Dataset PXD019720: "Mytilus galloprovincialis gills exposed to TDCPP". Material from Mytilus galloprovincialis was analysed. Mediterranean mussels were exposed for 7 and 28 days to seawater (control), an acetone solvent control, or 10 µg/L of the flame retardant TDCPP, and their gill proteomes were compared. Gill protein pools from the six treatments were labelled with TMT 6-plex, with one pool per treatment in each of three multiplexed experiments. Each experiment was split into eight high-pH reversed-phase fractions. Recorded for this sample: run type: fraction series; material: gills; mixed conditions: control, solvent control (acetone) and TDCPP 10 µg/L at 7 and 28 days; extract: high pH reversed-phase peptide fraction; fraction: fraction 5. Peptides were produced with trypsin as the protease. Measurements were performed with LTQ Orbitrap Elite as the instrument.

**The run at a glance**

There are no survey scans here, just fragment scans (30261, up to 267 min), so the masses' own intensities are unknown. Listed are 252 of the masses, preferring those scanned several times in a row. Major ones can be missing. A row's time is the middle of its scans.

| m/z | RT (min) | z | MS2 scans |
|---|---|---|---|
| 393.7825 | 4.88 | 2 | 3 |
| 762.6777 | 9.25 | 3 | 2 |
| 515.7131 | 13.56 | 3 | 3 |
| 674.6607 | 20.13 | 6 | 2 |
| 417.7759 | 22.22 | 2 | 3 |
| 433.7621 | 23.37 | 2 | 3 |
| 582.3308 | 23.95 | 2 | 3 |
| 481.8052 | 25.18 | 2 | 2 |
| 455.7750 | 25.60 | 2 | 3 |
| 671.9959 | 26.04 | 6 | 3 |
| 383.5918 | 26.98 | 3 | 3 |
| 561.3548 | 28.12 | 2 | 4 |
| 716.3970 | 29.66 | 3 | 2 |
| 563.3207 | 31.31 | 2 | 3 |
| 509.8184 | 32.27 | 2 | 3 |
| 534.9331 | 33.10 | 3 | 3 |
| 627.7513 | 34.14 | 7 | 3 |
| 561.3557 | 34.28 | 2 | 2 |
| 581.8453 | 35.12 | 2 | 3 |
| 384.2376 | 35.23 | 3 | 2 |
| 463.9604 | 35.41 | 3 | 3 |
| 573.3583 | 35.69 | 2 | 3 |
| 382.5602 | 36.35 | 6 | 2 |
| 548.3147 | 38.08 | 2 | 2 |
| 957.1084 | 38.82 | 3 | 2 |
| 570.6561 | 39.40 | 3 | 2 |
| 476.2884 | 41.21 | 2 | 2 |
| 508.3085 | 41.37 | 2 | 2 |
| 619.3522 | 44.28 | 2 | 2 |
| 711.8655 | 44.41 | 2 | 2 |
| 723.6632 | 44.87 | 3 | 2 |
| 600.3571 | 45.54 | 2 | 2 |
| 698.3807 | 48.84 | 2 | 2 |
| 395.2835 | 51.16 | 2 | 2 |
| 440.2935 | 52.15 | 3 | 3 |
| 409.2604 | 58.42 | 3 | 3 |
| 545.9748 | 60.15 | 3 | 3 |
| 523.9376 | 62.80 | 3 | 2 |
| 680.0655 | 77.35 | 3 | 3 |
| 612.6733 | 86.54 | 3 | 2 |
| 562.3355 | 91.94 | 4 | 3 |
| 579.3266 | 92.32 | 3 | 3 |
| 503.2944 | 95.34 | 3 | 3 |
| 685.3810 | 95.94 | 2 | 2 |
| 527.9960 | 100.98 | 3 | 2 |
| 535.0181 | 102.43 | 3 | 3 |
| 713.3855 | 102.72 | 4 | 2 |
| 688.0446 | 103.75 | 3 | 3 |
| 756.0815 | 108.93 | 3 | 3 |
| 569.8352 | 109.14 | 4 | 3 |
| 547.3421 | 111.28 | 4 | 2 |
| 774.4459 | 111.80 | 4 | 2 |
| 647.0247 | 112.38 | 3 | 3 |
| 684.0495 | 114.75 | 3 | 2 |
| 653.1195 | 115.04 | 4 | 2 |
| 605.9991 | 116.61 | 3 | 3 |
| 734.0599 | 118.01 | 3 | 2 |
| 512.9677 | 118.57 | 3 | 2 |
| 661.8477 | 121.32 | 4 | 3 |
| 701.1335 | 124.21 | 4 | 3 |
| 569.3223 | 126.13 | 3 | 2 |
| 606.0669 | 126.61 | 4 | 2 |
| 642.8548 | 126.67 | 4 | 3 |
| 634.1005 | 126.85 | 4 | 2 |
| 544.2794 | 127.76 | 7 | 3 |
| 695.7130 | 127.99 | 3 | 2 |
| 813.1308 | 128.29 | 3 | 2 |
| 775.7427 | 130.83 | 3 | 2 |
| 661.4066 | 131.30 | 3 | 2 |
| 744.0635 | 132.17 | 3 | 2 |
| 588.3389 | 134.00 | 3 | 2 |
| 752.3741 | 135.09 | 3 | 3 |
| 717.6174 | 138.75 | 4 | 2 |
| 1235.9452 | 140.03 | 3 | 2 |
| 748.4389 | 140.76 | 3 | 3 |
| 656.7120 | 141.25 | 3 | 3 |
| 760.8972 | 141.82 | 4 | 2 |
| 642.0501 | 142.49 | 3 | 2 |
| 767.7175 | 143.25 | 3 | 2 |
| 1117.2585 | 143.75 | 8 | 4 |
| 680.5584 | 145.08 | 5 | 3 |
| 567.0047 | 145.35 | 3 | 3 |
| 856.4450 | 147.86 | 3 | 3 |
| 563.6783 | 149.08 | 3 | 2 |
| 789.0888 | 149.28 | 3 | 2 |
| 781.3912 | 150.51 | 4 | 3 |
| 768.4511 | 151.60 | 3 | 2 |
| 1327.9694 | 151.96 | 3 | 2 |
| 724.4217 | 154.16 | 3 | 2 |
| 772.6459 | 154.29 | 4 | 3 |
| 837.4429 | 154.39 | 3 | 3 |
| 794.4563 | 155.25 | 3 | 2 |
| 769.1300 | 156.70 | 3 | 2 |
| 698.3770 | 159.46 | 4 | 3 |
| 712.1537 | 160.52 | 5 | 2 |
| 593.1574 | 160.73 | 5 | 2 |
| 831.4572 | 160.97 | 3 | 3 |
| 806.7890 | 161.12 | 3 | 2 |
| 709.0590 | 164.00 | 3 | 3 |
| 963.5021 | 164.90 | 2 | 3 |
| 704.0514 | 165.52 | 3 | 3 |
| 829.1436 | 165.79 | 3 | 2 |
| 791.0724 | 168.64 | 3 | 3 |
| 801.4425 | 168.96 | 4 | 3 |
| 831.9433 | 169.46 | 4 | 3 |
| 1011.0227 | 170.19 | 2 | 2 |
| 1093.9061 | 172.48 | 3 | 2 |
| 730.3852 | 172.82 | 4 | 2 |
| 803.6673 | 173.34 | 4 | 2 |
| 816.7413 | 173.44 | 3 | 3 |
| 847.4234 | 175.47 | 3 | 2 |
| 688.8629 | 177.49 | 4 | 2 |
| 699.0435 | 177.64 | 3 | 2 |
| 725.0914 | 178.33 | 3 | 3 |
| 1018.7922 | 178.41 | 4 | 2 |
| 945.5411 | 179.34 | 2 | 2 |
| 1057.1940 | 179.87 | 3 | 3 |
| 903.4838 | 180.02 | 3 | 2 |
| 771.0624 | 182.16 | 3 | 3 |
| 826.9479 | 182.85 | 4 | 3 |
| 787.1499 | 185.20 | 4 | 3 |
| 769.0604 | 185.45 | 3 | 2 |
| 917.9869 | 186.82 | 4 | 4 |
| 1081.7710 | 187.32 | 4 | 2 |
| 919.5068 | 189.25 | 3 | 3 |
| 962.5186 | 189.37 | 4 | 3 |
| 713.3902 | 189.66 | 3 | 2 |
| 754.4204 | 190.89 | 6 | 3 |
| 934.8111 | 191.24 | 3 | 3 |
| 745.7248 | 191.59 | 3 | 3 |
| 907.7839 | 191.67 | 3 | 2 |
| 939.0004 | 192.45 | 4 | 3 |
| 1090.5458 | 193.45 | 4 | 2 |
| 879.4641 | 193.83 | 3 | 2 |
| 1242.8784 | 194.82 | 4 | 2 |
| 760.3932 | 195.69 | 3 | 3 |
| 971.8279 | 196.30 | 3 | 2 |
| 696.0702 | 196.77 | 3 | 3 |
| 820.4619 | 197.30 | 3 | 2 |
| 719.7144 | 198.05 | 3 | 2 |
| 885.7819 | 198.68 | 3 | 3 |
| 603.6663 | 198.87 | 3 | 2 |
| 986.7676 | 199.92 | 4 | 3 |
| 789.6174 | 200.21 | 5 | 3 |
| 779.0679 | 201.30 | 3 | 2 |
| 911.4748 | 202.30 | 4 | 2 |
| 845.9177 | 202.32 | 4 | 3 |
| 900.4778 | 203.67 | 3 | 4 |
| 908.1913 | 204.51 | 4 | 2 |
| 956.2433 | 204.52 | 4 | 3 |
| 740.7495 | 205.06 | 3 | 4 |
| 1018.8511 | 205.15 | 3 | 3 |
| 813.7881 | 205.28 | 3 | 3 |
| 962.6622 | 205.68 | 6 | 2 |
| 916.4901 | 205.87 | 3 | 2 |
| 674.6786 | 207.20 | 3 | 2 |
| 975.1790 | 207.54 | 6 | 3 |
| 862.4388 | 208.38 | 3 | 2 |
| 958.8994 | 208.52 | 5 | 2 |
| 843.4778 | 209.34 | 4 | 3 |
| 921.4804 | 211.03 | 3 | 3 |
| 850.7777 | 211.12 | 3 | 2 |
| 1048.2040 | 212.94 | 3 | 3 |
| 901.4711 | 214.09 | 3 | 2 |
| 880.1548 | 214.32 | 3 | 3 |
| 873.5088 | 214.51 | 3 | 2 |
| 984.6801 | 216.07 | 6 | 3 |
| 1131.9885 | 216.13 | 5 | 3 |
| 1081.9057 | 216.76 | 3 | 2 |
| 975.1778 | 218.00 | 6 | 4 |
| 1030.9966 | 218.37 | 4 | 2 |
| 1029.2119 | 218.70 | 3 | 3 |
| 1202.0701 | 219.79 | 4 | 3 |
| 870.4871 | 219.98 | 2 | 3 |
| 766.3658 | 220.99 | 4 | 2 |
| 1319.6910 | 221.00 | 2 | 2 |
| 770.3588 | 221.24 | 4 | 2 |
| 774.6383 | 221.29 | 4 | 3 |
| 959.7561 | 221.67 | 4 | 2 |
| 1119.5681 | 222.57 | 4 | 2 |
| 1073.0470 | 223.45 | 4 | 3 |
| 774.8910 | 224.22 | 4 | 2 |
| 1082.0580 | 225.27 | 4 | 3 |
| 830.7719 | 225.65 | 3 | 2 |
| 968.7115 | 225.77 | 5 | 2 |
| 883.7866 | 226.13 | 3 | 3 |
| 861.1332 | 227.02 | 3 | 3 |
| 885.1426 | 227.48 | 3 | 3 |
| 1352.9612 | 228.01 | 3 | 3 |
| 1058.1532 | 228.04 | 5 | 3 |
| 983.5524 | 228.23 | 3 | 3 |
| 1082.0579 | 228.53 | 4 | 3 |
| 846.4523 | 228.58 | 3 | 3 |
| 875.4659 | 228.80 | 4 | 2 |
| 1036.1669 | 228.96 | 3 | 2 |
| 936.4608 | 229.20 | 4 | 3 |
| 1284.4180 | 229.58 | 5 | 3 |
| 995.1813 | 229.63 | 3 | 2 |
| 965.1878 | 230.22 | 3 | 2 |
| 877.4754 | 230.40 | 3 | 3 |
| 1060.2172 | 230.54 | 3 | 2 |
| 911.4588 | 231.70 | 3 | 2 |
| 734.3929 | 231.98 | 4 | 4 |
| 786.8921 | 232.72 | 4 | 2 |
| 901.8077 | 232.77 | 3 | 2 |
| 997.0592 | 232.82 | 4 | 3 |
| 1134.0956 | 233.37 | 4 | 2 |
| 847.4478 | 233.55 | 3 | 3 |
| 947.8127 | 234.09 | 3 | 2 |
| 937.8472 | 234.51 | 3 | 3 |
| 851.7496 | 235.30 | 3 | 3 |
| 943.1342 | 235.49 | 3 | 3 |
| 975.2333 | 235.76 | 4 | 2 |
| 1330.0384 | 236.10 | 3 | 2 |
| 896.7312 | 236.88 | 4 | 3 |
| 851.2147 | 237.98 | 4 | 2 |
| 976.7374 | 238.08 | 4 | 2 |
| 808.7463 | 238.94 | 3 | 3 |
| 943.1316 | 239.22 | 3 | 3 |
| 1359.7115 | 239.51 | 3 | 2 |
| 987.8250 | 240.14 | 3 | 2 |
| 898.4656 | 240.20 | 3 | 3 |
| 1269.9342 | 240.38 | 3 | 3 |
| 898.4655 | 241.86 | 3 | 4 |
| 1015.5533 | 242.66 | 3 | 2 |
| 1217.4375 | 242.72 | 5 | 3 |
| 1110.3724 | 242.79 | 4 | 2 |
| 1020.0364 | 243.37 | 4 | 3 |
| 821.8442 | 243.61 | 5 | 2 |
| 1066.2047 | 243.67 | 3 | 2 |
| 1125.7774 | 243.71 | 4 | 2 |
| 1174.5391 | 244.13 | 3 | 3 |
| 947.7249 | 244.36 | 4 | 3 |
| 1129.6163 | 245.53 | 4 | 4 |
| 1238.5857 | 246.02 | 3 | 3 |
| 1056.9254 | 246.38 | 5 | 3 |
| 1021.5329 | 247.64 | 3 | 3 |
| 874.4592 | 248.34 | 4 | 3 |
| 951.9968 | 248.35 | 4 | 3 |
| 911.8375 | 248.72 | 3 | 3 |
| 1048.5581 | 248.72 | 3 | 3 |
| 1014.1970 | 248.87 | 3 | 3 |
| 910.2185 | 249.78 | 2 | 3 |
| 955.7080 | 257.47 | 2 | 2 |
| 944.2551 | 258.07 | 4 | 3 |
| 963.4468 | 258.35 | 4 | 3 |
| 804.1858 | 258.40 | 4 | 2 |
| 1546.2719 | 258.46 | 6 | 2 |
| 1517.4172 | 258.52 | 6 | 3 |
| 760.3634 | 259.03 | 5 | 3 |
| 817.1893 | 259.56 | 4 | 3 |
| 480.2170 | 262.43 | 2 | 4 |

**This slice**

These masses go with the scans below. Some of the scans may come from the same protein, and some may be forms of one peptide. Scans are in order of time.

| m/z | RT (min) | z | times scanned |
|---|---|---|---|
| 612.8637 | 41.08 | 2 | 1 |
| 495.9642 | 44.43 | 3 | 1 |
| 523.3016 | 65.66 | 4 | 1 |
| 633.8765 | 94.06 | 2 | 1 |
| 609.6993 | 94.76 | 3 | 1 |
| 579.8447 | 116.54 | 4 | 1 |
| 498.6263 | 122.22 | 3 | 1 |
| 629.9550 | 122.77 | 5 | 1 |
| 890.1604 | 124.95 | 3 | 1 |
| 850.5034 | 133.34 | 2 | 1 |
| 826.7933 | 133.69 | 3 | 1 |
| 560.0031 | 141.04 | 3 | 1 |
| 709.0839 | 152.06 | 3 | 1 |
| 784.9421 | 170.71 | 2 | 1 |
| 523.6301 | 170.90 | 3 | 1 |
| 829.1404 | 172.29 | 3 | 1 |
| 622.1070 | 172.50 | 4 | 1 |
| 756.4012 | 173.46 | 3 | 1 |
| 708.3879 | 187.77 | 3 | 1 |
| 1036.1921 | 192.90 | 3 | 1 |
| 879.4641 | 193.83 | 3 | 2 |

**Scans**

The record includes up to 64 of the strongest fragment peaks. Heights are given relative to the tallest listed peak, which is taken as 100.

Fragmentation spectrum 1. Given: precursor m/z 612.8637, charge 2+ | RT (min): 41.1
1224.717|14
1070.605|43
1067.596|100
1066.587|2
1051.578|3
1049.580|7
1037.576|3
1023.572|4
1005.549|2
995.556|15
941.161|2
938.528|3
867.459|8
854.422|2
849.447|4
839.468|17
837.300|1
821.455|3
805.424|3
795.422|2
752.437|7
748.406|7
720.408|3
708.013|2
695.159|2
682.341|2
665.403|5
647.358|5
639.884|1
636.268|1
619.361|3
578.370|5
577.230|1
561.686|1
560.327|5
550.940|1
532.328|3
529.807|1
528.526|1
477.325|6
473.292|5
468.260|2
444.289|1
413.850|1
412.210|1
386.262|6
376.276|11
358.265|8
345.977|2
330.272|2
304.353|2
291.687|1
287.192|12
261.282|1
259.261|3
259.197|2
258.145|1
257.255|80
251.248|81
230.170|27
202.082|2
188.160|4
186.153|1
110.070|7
Top hit: (+229.16)-GVSSSTTK(+229.16), 0.99
Source protein: RRM domain-containing protein (MGAL_10B085286, A0A8B6DTR2)
Fragment assignments: 376.276 (y1), 477.325 (y2), 578.370 (y3), 665.403 (y4), 752.437 (y5), 839.468 (y6), 938.528 (y7), 287.192 (b1), 386.262 (b2), 473.292 (b3), 560.327 (b4), 647.358 (b5), 748.406 (b6), 849.447 (b7), 821.455 (y6-18), 259.197 (a1), 358.265 (a2), 532.328 (a4), 619.361 (a5), 720.408 (a6), 1224.717 (precursor), 230.170 (intact tag)

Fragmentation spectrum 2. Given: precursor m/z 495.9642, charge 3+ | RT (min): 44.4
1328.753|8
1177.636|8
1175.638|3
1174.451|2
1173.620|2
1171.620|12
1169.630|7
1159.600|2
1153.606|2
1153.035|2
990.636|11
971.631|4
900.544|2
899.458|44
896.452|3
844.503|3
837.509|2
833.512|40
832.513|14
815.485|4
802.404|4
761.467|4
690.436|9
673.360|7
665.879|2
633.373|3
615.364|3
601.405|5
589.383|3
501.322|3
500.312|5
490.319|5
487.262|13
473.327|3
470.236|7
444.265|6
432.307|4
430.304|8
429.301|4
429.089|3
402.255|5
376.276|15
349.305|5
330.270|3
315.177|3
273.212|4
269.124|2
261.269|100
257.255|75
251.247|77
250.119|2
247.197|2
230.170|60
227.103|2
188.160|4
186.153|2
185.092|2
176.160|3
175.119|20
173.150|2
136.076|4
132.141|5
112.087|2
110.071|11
Top hit: (+229.16)-K(+229.16)PESVPSQR, 0.90
Source protein: COUP transcription factor 2 (MGAL_10B094152, A0A8B6CBL8)
Fragment assignments: 175.119 (y1), 487.262 (y4), 673.360 (y6), 802.404 (y7), 899.458 (y8), 900.544 (b4), 500.312 (b5^2), 470.236 (y4-17), 112.087 (imm R-17), 230.170 (intact tag)

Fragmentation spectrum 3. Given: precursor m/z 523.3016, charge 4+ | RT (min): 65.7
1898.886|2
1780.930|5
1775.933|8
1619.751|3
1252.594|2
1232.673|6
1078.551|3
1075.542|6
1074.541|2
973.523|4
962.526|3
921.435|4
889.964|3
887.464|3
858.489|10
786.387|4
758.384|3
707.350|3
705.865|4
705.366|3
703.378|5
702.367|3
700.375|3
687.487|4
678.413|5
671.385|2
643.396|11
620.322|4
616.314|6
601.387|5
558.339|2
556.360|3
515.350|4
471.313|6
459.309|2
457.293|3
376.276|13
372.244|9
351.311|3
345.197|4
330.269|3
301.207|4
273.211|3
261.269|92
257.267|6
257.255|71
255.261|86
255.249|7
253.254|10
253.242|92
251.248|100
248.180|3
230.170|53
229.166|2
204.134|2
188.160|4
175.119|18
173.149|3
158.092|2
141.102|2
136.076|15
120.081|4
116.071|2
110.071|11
Top hit: (+229.16)-AAVSSK(+229.16)DDYYK(+229.16)R, 0.90
Source protein: Protein TBATA (MGAL_10B048686, A0A8B6BVV3)
Fragment assignments: 175.119 (y1), 858.489 (y4), 973.523 (y5), 301.207 (b1), 372.244 (b2), 471.313 (b3), 558.339 (b4), 1232.673 (b8), 158.092 (y1-17), 515.350 (y2-17), 678.413 (y3-17), 273.211 (a1), 136.076 (imm Y), 230.170 (intact tag)

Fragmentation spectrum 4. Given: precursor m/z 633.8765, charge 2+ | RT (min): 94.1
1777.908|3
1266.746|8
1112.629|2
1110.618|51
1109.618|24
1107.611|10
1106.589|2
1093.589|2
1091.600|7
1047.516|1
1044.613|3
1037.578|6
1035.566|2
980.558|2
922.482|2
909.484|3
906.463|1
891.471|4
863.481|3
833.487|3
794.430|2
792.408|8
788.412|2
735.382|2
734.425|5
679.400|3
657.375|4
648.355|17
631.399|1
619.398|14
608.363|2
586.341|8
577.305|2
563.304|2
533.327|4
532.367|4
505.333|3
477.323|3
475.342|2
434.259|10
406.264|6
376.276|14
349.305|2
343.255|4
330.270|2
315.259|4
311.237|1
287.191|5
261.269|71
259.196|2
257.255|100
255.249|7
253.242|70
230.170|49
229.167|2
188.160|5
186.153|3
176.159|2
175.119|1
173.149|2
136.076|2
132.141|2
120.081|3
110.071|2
Top hit: (+229.16)-GFVDSGVK(+229.16), 0.99
Source protein: Uncharacterized protein (MGAL_10B010331, A0A8B6CN56)
Fragment assignments: 376.276 (y1), 475.342 (y2), 532.367 (y3), 619.398 (y4), 734.425 (y5), 833.487 (y6), 980.558 (y7), 287.191 (b1), 434.259 (b2), 533.327 (b3), 648.355 (b4), 735.382 (b5), 792.408 (b6), 891.471 (b7), 259.196 (a1), 406.264 (a2), 505.333 (a3), 863.481 (a7), 1266.746 (precursor), 120.081 (imm F), 230.170 (intact tag)

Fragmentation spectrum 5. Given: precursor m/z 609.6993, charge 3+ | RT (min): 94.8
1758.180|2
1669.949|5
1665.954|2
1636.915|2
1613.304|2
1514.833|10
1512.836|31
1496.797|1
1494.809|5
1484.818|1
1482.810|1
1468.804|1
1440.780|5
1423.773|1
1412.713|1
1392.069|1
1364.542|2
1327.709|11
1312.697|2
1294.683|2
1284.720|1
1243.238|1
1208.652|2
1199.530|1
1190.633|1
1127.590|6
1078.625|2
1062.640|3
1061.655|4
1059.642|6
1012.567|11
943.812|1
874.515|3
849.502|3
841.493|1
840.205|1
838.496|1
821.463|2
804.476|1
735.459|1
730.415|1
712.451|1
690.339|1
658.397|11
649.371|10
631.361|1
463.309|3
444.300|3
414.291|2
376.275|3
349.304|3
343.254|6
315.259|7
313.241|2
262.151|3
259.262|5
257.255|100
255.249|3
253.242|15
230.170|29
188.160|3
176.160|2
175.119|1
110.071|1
Top hit: (+229.16)-ITVDYK(+229.16)GESK(+229.16), 0.90
Source protein: Heat shock 70kDa protein 1/8 (MGAL_10B072421, A0A8B6E734)
Fragment assignments: 376.275 (y1), 463.309 (y2), 649.371 (y4), 1284.720 (y7), 343.254 (b1), 444.300 (b2), 658.397 (b4), 821.463 (b5), 631.361 (y4-18), 315.259 (a1), 230.170 (intact tag)

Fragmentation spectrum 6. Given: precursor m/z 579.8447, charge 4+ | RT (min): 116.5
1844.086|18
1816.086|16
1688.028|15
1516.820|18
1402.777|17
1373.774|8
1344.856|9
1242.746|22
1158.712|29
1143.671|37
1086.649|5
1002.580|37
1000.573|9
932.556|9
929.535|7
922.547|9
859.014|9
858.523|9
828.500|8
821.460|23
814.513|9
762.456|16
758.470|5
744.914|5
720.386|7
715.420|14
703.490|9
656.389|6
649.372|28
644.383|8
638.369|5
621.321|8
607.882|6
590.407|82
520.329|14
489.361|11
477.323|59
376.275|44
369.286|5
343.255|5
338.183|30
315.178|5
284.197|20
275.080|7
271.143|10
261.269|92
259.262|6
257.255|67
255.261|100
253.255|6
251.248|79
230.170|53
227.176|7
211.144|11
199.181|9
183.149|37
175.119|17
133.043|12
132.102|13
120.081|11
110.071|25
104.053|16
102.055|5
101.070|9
Top hit: (+229.16)-QK(+229.16)ELEGVC(+57.02)NPIITK(+229.16), 0.99
Source protein: Heat shock 70kDa protein 1/8 (MGAL_10B072421, A0A8B6E734)
Fragment assignments: 376.275 (y1), 477.323 (y2), 590.407 (y3), 703.490 (y4), 1086.649 (b5), 1143.671 (b6), 1242.746 (b7), 1402.777 (b8), 1516.820 (b9), 101.070 (imm Q), 102.055 (imm E), 133.043 (imm C(cam)), 230.170 (intact tag)

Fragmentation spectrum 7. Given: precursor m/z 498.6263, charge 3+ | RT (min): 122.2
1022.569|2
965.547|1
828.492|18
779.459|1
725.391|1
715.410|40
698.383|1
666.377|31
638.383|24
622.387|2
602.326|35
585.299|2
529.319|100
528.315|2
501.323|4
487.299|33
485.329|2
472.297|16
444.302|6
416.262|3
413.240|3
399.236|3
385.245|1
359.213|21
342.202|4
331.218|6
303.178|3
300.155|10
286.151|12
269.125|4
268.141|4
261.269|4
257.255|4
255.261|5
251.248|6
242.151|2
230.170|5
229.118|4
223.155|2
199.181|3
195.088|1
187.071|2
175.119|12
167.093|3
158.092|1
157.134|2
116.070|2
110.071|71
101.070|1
Top hit: (+229.16)-EIGHLIDAIQR, 0.99
Source protein: Costars domain-containing protein (MGAL_10B008915, A0A8B6CYP4)
Fragment assignments: 175.119 (y1), 303.178 (y2), 416.262 (y3), 487.299 (y4), 602.326 (y5), 715.410 (y6), 828.492 (y7), 965.547 (y8), 1022.569 (y9), 359.213 (b1), 472.297 (b2), 529.319 (b3), 666.377 (b4), 779.459 (b5), 158.092 (y1-17), 286.151 (y2-17), 399.236 (y3-17), 585.299 (y5-17), 698.383 (y6-17), 331.218 (a1), 444.302 (a2), 501.323 (a3), 638.383 (a4), 167.093 (int. GH-28), 187.071 (int. DA), 195.088 (int. GH), 229.118 (int. ID), 242.151 (int. IQ), 300.155 (int. IDA), 342.202 (int. LID), 413.240 (int. LIDA), 101.070 (imm Q), 110.071 (imm H), 230.170 (intact tag)

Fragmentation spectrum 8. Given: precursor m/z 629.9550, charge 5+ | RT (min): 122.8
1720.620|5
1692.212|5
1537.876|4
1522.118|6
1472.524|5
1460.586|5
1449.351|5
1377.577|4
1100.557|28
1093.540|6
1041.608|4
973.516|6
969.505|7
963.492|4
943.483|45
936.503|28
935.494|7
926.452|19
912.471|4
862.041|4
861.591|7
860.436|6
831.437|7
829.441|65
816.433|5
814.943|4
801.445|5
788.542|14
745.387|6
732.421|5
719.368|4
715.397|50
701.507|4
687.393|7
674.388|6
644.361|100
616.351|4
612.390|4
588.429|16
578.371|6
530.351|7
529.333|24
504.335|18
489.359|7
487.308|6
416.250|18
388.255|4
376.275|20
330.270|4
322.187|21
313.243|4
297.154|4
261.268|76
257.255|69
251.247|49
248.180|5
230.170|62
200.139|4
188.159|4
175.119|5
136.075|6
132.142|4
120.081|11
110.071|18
Top hit: (+229.16)-WLDANNLAEK(+229.16)EEFEHK(+229.16)QK(+229.16), 0.99
Source protein: Heat shock 70kDa protein 1/8 (MGAL_10B072421, A0A8B6E734)
Fragment assignments: 376.275 (y1), 504.335 (y2), 861.591 (y3), 416.250 (b1), 529.333 (b2), 644.361 (b3), 715.397 (b4), 829.441 (b5), 943.483 (b6), 936.503 (b12^2), 487.308 (y2-17), 926.452 (b6-17), 388.255 (a1), 801.445 (a5), 616.351 (int. EK(+229.16)E), 110.071 (imm H), 120.081 (imm F), 230.170 (intact tag)

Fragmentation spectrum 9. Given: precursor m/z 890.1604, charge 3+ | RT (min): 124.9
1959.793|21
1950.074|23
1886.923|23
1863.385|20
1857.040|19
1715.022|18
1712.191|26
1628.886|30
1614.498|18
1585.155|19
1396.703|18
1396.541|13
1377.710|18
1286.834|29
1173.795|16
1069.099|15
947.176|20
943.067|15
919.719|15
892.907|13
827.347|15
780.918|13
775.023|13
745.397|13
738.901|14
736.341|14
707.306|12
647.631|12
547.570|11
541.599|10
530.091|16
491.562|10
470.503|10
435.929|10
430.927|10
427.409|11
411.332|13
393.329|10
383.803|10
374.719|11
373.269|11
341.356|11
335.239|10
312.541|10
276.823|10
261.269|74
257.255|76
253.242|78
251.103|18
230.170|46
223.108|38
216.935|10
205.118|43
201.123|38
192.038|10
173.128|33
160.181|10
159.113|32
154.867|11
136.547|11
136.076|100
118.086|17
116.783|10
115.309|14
Top hit: (+229.16)-LK(+229.16)K(+229.16)DNPESEGVSYESLSV, 0.60
Source protein: Vacuolar protein sorting-associated protein 35 (MGAL_10B000338, A0A8B6DMH6), if the peptide is right
Fragment assignments: 118.086 (y1), 205.118 (y2), 1286.834 (b5), 943.067 (b11^2), 136.076 (imm Y), 230.170 (intact tag)

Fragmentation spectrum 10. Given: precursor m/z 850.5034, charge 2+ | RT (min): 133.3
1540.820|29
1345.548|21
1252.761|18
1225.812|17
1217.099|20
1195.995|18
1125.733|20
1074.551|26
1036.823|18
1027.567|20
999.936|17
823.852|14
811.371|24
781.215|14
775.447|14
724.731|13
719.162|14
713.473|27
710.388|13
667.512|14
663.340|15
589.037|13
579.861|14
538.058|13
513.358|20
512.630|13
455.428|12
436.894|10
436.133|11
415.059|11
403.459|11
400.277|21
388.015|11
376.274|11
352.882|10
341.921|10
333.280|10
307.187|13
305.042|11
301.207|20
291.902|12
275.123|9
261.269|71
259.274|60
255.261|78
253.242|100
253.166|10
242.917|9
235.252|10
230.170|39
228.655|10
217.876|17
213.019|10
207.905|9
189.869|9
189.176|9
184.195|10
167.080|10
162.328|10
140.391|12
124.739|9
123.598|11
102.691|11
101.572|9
Top hit: (+229.16)-AVLLSPDDVANK(+229.16), 0.90
Source protein: Ubiquitin carboxyl-terminal hydrolase 9/24 (MGAL_10B029378, A0A8B6BZS0)
Fragment assignments: 376.274 (y1), 775.447 (y5), 1074.551 (y8), 301.207 (b1), 400.277 (b2), 513.358 (b3), 713.473 (b5), 230.170 (intact tag)

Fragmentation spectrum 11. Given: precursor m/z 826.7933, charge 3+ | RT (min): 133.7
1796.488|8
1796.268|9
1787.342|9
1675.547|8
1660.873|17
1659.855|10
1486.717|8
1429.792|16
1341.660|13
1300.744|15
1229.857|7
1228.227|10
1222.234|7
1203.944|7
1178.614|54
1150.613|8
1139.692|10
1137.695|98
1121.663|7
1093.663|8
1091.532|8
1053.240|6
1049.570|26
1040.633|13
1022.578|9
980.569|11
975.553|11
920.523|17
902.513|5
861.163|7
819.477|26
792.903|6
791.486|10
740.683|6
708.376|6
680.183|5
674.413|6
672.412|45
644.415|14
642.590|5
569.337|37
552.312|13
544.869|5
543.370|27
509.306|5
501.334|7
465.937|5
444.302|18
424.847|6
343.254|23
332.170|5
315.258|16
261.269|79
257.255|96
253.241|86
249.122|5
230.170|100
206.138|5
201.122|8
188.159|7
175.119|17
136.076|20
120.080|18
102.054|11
Top hit: (+229.16)-LTVEFTEEYPNK(+229.16)PPTVR, 0.99
Source protein: E2 ubiquitin-conjugating enzyme (MGAL_10B035681, A0A8B6HS51)
Fragment assignments: 175.119 (y1), 569.337 (y5), 1040.633 (y7), 1137.695 (y8), 1300.744 (y9), 1429.792 (y10), 343.254 (b1), 444.302 (b2), 543.370 (b3), 672.412 (b4), 819.477 (b5), 920.523 (b6), 1049.570 (b7), 1178.614 (b8), 1341.660 (b9), 552.312 (y5-17), 902.513 (b6-18), 315.258 (a1), 644.415 (a4), 791.486 (a5), 1150.613 (a8), 201.122 (int. TV), 249.122 (int. FT), 102.054 (imm E), 120.080 (imm F), 136.076 (imm Y), 230.170 (intact tag)

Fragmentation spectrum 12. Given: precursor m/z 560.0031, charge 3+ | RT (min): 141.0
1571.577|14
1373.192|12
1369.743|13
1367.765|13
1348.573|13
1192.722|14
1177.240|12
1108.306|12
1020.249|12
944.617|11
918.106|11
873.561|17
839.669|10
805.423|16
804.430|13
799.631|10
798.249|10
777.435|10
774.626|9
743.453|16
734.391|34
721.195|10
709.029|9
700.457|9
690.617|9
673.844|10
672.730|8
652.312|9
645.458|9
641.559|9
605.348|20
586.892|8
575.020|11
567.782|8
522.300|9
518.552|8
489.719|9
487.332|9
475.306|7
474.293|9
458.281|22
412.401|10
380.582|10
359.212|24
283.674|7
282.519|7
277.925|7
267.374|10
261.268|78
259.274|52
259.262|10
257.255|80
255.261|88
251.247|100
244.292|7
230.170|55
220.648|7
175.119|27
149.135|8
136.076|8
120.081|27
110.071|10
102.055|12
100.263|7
Top hit: (+229.16)-EVFEALDK(+229.16)IR, 0.99
Source protein: NADP-dependent oxidoreductase domain-containing protein (MGAL_10B014845, A0A8B6GIM7)
Fragment assignments: 175.119 (y1), 645.458 (y3), 873.561 (y5), 944.617 (y6), 359.212 (b1), 458.281 (b2), 605.348 (b3), 734.391 (b4), 805.423 (b5), 743.453 (y4-17), 777.435 (a5), 102.055 (imm E), 120.081 (imm F), 230.170 (intact tag)

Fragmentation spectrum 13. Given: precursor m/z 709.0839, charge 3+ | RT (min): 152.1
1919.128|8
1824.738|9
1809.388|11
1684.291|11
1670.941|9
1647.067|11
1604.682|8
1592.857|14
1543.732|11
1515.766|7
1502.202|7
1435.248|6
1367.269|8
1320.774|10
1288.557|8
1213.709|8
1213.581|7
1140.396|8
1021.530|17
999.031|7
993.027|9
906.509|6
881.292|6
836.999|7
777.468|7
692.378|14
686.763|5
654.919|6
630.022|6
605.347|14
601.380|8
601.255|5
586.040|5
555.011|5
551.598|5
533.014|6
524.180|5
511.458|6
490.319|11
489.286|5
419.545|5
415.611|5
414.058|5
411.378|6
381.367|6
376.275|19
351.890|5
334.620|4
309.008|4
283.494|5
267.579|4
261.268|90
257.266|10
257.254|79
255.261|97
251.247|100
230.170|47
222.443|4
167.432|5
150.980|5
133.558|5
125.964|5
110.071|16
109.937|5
Top hit: (+229.16)-FLDSLTDEELK(+229.16)K(+229.16), 0.90
Source protein: Ubiquitin carboxyl-terminal hydrolase 9/24 (MGAL_10B029378, A0A8B6BZS0)
Fragment assignments: 376.275 (y1), 1320.774 (y7), 490.319 (b2), 605.347 (b3), 692.378 (b4), 906.509 (b6), 1021.530 (b7), 230.170 (intact tag)

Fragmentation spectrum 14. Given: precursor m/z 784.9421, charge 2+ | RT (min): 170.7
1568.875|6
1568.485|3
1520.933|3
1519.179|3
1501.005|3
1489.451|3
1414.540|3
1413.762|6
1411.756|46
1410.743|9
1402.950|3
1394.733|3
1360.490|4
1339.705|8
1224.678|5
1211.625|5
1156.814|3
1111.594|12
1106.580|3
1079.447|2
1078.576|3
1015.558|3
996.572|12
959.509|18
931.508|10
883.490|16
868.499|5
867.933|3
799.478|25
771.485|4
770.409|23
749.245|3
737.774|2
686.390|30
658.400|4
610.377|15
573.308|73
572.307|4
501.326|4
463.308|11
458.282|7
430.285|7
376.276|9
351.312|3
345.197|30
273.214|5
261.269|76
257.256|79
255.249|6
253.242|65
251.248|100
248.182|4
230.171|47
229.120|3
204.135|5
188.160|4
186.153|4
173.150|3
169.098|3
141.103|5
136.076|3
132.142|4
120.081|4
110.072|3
Top hit: (+229.16)-DIDLLC(+57.02)FSK(+229.16), 0.99
Source protein: Death domain-containing protein (AM593_10463, A0A3R5Q5S8)
Fragment assignments: 376.276 (y1), 463.308 (y2), 610.377 (y3), 770.409 (y4), 883.490 (y5), 996.572 (y6), 1111.594 (y7), 1224.678 (y8), 345.197 (b1), 458.282 (b2), 573.308 (b3), 686.390 (b4), 799.478 (b5), 959.509 (b6), 1106.580 (b7), 430.285 (a2), 658.400 (a4), 771.485 (a5), 931.508 (a6), 1078.576 (a7), 1568.875 (precursor), 120.081 (imm F), 230.171 (intact tag)

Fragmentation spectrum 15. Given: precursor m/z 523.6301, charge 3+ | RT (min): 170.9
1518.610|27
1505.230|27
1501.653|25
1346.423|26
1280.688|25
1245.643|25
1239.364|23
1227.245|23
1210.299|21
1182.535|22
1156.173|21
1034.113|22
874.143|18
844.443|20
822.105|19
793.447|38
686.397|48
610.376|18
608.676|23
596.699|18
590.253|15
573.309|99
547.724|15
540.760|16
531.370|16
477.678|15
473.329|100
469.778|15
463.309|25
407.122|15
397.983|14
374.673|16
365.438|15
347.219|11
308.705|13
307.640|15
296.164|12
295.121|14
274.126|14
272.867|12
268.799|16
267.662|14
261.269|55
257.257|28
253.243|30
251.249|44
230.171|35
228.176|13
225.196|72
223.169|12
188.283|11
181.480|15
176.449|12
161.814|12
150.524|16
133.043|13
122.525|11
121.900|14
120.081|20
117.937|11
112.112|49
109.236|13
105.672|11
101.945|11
The same neutral mass as scan 14, in a different charge state and at about the same time. Shared peaks include that scan's b3, b4, y2 and y3.
Top hit: (+229.16)-DIDLLC(+57.02)FSK(+229.16), 0.90
Source protein: Death domain-containing protein (AM593_10463, A0A3R5Q5S8)
Fragment assignments: 463.309 (y2), 610.376 (y3), 573.309 (b3), 686.397 (b4), 120.081 (imm F), 133.043 (imm C(cam)), 230.171 (intact tag)

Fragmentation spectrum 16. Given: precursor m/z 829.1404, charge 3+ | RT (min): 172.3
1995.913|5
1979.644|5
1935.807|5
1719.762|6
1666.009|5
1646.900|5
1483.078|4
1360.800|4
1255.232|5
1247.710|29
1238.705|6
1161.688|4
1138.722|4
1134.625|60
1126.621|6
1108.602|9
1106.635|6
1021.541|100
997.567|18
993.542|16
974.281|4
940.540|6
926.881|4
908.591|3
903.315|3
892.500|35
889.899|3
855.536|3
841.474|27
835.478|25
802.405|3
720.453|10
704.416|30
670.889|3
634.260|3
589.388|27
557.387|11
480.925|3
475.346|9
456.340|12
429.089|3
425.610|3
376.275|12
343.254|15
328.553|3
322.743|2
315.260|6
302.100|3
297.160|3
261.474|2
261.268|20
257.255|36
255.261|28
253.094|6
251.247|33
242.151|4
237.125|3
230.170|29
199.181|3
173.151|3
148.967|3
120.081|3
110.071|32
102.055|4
Top hit: (+229.16)-IITYDGELLLQGVHDNVK(+229.16), 0.99
Source protein: Costars domain-containing protein (MGAL_10B008915, A0A8B6CYP4)
Fragment assignments: 376.275 (y1), 475.346 (y2), 589.388 (y3), 704.416 (y4), 841.474 (y5), 940.540 (y6), 997.567 (y7), 1238.705 (y9), 343.254 (b1), 456.340 (b2), 557.387 (b3), 720.453 (b4), 835.478 (b5), 892.500 (b6), 1021.541 (b7), 1134.625 (b8), 1247.710 (b9), 1360.800 (b10), 1108.602 (y8-17), 315.260 (a1), 993.542 (a7), 1106.635 (a8), 242.151 (int. LQ), 253.094 (int. HD), 302.100 (int. DGE), 102.055 (imm E), 110.071 (imm H), 230.170 (intact tag)

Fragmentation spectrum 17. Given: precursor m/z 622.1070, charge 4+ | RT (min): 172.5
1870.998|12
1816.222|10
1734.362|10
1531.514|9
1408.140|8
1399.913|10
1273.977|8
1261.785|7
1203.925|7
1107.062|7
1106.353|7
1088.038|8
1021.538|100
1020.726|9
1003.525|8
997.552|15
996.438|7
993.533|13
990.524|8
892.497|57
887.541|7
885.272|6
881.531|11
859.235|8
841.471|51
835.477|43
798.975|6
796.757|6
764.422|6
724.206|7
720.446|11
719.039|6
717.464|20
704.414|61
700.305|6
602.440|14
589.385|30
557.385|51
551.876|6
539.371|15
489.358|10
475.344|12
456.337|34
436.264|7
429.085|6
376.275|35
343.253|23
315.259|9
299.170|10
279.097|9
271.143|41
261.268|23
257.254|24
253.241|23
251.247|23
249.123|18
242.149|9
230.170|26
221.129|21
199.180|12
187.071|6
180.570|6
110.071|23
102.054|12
Same neutral mass as scan 16, in a different charge state and at about the same time. Recurring here: scan 16's b6, b7, y1, y2, y3, y4, y5 and y7.
Top hit: (+229.16)-IITYDGELLLQGVHDNVK(+229.16), 0.99
Source protein: Costars domain-containing protein (MGAL_10B008915, A0A8B6CYP4)
Fragment assignments: 376.275 (y1), 475.344 (y2), 589.385 (y3), 704.414 (y4), 841.471 (y5), 997.552 (y7), 343.253 (b1), 456.337 (b2), 557.385 (b3), 720.446 (b4), 835.477 (b5), 892.497 (b6), 1021.538 (b7), 539.371 (b3-18), 1003.525 (b7-18), 315.259 (a1), 187.071 (int. GE), 242.149 (int. LQ), 279.097 (int. YD), 299.170 (int. LQG), 102.054 (imm E), 110.071 (imm H), 230.170 (intact tag)

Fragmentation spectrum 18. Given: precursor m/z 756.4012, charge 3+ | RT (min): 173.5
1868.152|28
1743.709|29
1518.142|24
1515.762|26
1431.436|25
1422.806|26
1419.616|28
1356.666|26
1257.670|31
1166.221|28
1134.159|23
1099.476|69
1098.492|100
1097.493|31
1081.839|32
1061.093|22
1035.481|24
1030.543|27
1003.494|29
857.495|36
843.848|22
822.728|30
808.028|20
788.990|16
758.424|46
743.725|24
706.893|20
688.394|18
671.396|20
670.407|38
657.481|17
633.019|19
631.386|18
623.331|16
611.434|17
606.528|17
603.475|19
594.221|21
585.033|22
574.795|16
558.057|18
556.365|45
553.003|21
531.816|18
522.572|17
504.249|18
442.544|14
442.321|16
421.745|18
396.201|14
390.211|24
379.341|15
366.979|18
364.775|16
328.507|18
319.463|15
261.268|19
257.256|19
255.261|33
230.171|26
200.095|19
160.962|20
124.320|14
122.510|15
Top hit: (+229.16)-LVNN(+0.98)SVITVPAYFNDSQR, 0.55
Source protein: Heat shock 70kDa protein 1/8 (MGAL_10B072421, A0A8B6E734), if the peptide is right
Fragment assignments: 390.211 (y3), 1097.493 (y9), 442.321 (b2), 556.365 (b3), 671.396 (b4), 758.424 (b5), 857.495 (b6), 230.171 (intact tag)

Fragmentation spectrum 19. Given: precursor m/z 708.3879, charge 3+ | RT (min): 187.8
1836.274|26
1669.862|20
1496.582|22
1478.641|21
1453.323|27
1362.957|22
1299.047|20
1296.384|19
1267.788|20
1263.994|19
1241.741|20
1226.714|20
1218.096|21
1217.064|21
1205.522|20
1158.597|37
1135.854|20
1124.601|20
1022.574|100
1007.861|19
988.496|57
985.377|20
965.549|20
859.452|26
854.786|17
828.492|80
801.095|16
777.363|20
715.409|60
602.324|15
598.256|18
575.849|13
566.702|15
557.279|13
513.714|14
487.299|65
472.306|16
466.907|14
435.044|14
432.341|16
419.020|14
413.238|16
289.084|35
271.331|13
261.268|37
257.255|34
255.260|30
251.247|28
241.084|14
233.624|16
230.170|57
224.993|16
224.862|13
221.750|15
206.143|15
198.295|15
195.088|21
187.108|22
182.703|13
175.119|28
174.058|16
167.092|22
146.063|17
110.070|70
Against scan 7, this peptide measures about 629.28 Da heavier. The peaks in common include that scan's y1, y4, y5, y6, y7, y8 and y9. Moved by the same mass: that scan's b1 to 988.496 (b6 here), b3 to 1158.597 (b8 here).
Top hit: (+42.01)-MDVNK(+229.16)EIGHLIDAIQR, 0.99
Source protein: Costars domain-containing protein (MGAL_10B008915, A0A8B6CYP4)
Fragment assignments: 175.119 (y1), 487.299 (y4), 602.324 (y5), 715.409 (y6), 828.492 (y7), 965.549 (y8), 1022.574 (y9), 174.058 (b1), 289.084 (b2), 859.452 (b5), 988.496 (b6), 1158.597 (b8), 146.063 (a1), 413.238 (int. LIDA), 110.070 (imm H), 230.170 (intact tag)

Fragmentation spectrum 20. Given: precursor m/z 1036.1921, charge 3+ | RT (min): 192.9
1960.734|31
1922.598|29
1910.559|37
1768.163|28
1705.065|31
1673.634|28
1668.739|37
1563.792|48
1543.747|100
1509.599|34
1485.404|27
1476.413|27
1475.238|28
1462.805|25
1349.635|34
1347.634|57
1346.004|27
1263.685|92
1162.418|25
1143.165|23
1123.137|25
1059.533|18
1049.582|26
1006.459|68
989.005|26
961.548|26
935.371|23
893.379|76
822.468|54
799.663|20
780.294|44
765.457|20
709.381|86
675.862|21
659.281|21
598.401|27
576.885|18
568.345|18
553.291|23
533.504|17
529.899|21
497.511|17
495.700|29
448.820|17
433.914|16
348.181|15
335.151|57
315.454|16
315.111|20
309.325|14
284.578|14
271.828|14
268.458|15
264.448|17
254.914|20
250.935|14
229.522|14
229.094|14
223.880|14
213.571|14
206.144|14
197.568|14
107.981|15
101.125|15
Top hit: (+229.16)-AHDGVILNVDWNPVNNLILSGGEDC(+57.02)R, 0.90
Source protein: Intraflagellar transport protein 80 (MGAL_10B001823, A0A8B6H8D9)
Fragment assignments: 335.151 (y2), 780.294 (y7), 893.379 (y8), 1006.459 (y9), 1347.634 (y12), 1543.747 (y14), 553.291 (b3), 709.381 (b5), 822.468 (b6), 1049.582 (b8), 1263.685 (b10), 1563.792 (b12)

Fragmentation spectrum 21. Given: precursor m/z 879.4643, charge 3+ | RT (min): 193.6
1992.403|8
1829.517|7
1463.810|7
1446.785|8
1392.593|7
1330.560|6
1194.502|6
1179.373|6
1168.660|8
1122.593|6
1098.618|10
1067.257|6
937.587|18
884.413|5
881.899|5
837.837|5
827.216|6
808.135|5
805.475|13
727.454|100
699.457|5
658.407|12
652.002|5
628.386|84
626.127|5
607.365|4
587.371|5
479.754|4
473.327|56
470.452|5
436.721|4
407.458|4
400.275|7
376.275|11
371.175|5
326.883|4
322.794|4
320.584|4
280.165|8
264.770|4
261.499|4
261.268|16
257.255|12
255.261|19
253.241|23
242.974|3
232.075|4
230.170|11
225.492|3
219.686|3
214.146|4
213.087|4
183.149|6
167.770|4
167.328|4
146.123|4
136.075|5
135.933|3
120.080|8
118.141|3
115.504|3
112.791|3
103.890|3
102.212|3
Top hit: (+229.16)-GLLDVPIC(+57.02)AVNDDGYFANPK(+229.16), 0.99
Source protein: Protein TBATA (MGAL_10B048686, A0A8B6BVV3)
Fragment assignments: 376.275 (y1), 473.327 (y2), 587.371 (y3), 658.407 (y4), 805.475 (y5), 400.275 (b2), 628.386 (b4), 727.454 (b5), 937.587 (b7), 1168.660 (b9), 699.457 (a5), 232.075 (int. C(+57.02)A), 371.175 (int. PIC(+57.02)), 120.080 (imm F), 136.075 (imm Y), 230.170 (intact tag)

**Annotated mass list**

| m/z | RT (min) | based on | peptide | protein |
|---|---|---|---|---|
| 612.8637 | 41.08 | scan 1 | (+229.16)-GVSSSTTK(+229.16) | RRM domain-containing protein (A0A8B6DTR2) |
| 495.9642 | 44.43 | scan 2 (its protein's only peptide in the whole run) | (+229.16)-K(+229.16)PESVPSQR | COUP transcription factor 2 (A0A8B6CBL8) (rests on one peptide) |
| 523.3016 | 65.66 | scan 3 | (+229.16)-AAVSSK(+229.16)DDYYK(+229.16)R | Protein TBATA (A0A8B6BVV3) |
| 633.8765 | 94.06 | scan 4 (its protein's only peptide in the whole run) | (+229.16)-GFVDSGVK(+229.16) | Uncharacterized protein (A0A8B6CN56) (rests on one peptide) |
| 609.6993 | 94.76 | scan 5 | (+229.16)-ITVDYK(+229.16)GESK(+229.16) | Heat shock 70kDa protein 1/8 (A0A8B6E734) |
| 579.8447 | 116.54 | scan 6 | (+229.16)-QK(+229.16)ELEGVC(+57.02)NPIITK(+229.16) | Heat shock 70kDa protein 1/8 (A0A8B6E734) |
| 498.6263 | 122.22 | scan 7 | (+229.16)-EIGHLIDAIQR | Costars domain-containing protein (A0A8B6CYP4) |
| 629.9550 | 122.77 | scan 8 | (+229.16)-WLDANNLAEK(+229.16)EEFEHK(+229.16)QK(+229.16) | Heat shock 70kDa protein 1/8 (A0A8B6E734) |
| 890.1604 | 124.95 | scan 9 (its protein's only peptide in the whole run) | (+229.16)-LK(+229.16)K(+229.16)DNPESEGVSYESLSV (uncertain) | Vacuolar protein sorting-associated protein 35 (A0A8B6DMH6), if the peptide is right (rests on one peptide) |
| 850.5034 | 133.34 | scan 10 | (+229.16)-AVLLSPDDVANK(+229.16) | Ubiquitin carboxyl-terminal hydrolase 9/24 (A0A8B6BZS0) |
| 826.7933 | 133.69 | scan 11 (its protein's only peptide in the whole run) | (+229.16)-LTVEFTEEYPNK(+229.16)PPTVR | E2 ubiquitin-conjugating enzyme (A0A8B6HS51) (rests on one peptide) |
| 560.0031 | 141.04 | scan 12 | (+229.16)-EVFEALDK(+229.16)IR | NADP-dependent oxidoreductase domain-containing protein (A0A8B6GIM7) |
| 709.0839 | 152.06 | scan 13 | (+229.16)-FLDSLTDEELK(+229.16)K(+229.16) | Ubiquitin carboxyl-terminal hydrolase 9/24 (A0A8B6BZS0) |
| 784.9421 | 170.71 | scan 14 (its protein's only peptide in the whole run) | (+229.16)-DIDLLC(+57.02)FSK(+229.16) | Death domain-containing protein (A0A3R5Q5S8) (rests on one peptide) |
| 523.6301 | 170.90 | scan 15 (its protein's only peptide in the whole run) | (+229.16)-DIDLLC(+57.02)FSK(+229.16) | Death domain-containing protein (A0A3R5Q5S8) (rests on one peptide) |
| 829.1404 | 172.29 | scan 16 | (+229.16)-IITYDGELLLQGVHDNVK(+229.16) | Costars domain-containing protein (A0A8B6CYP4) |
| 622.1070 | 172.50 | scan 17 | (+229.16)-IITYDGELLLQGVHDNVK(+229.16) | Costars domain-containing protein (A0A8B6CYP4) |
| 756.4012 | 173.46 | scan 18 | (+229.16)-LVNN(+0.98)SVITVPAYFNDSQR (uncertain) | Heat shock 70kDa protein 1/8 (A0A8B6E734), if the peptide is right |
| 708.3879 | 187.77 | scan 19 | (+42.01)-MDVNK(+229.16)EIGHLIDAIQR | Costars domain-containing protein (A0A8B6CYP4) |
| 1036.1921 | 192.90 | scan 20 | (+229.16)-AHDGVILNVDWNPVNNLILSGGEDC(+57.02)R | Intraflagellar transport protein 80 (A0A8B6H8D9) |
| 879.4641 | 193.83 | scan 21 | (+229.16)-GLLDVPIC(+57.02)AVNDDGYFANPK(+229.16) | Protein TBATA (A0A8B6BVV3) |

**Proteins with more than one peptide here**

- Scans 3 and 21: 2 peptides of Protein TBATA (MGAL_10B048686, A0A8B6BVV3). These scans cover residues 73-92 and 276-287 of its 435 residues.
- Scans 5, 6 and 8: 3 peptides of Heat shock 70kDa protein 1/8 (MGAL_10B072421, A0A8B6E734). These scans cover residues 104-113 and 581-610 of its 654 residues. Scan 18 may belong here too.
- Scans 7, 16, 17 and 19: 3 peptides of Costars domain-containing protein (MGAL_10B008915, A0A8B6CYP4). These scans cover residues 394-409 and 451-468 of its 476 residues.
- Scans 10 and 13: 2 peptides of Ubiquitin carboxyl-terminal hydrolase 9/24 (MGAL_10B029378, A0A8B6BZS0). These scans cover residues 289-300 and 782-793 of its 2217 residues.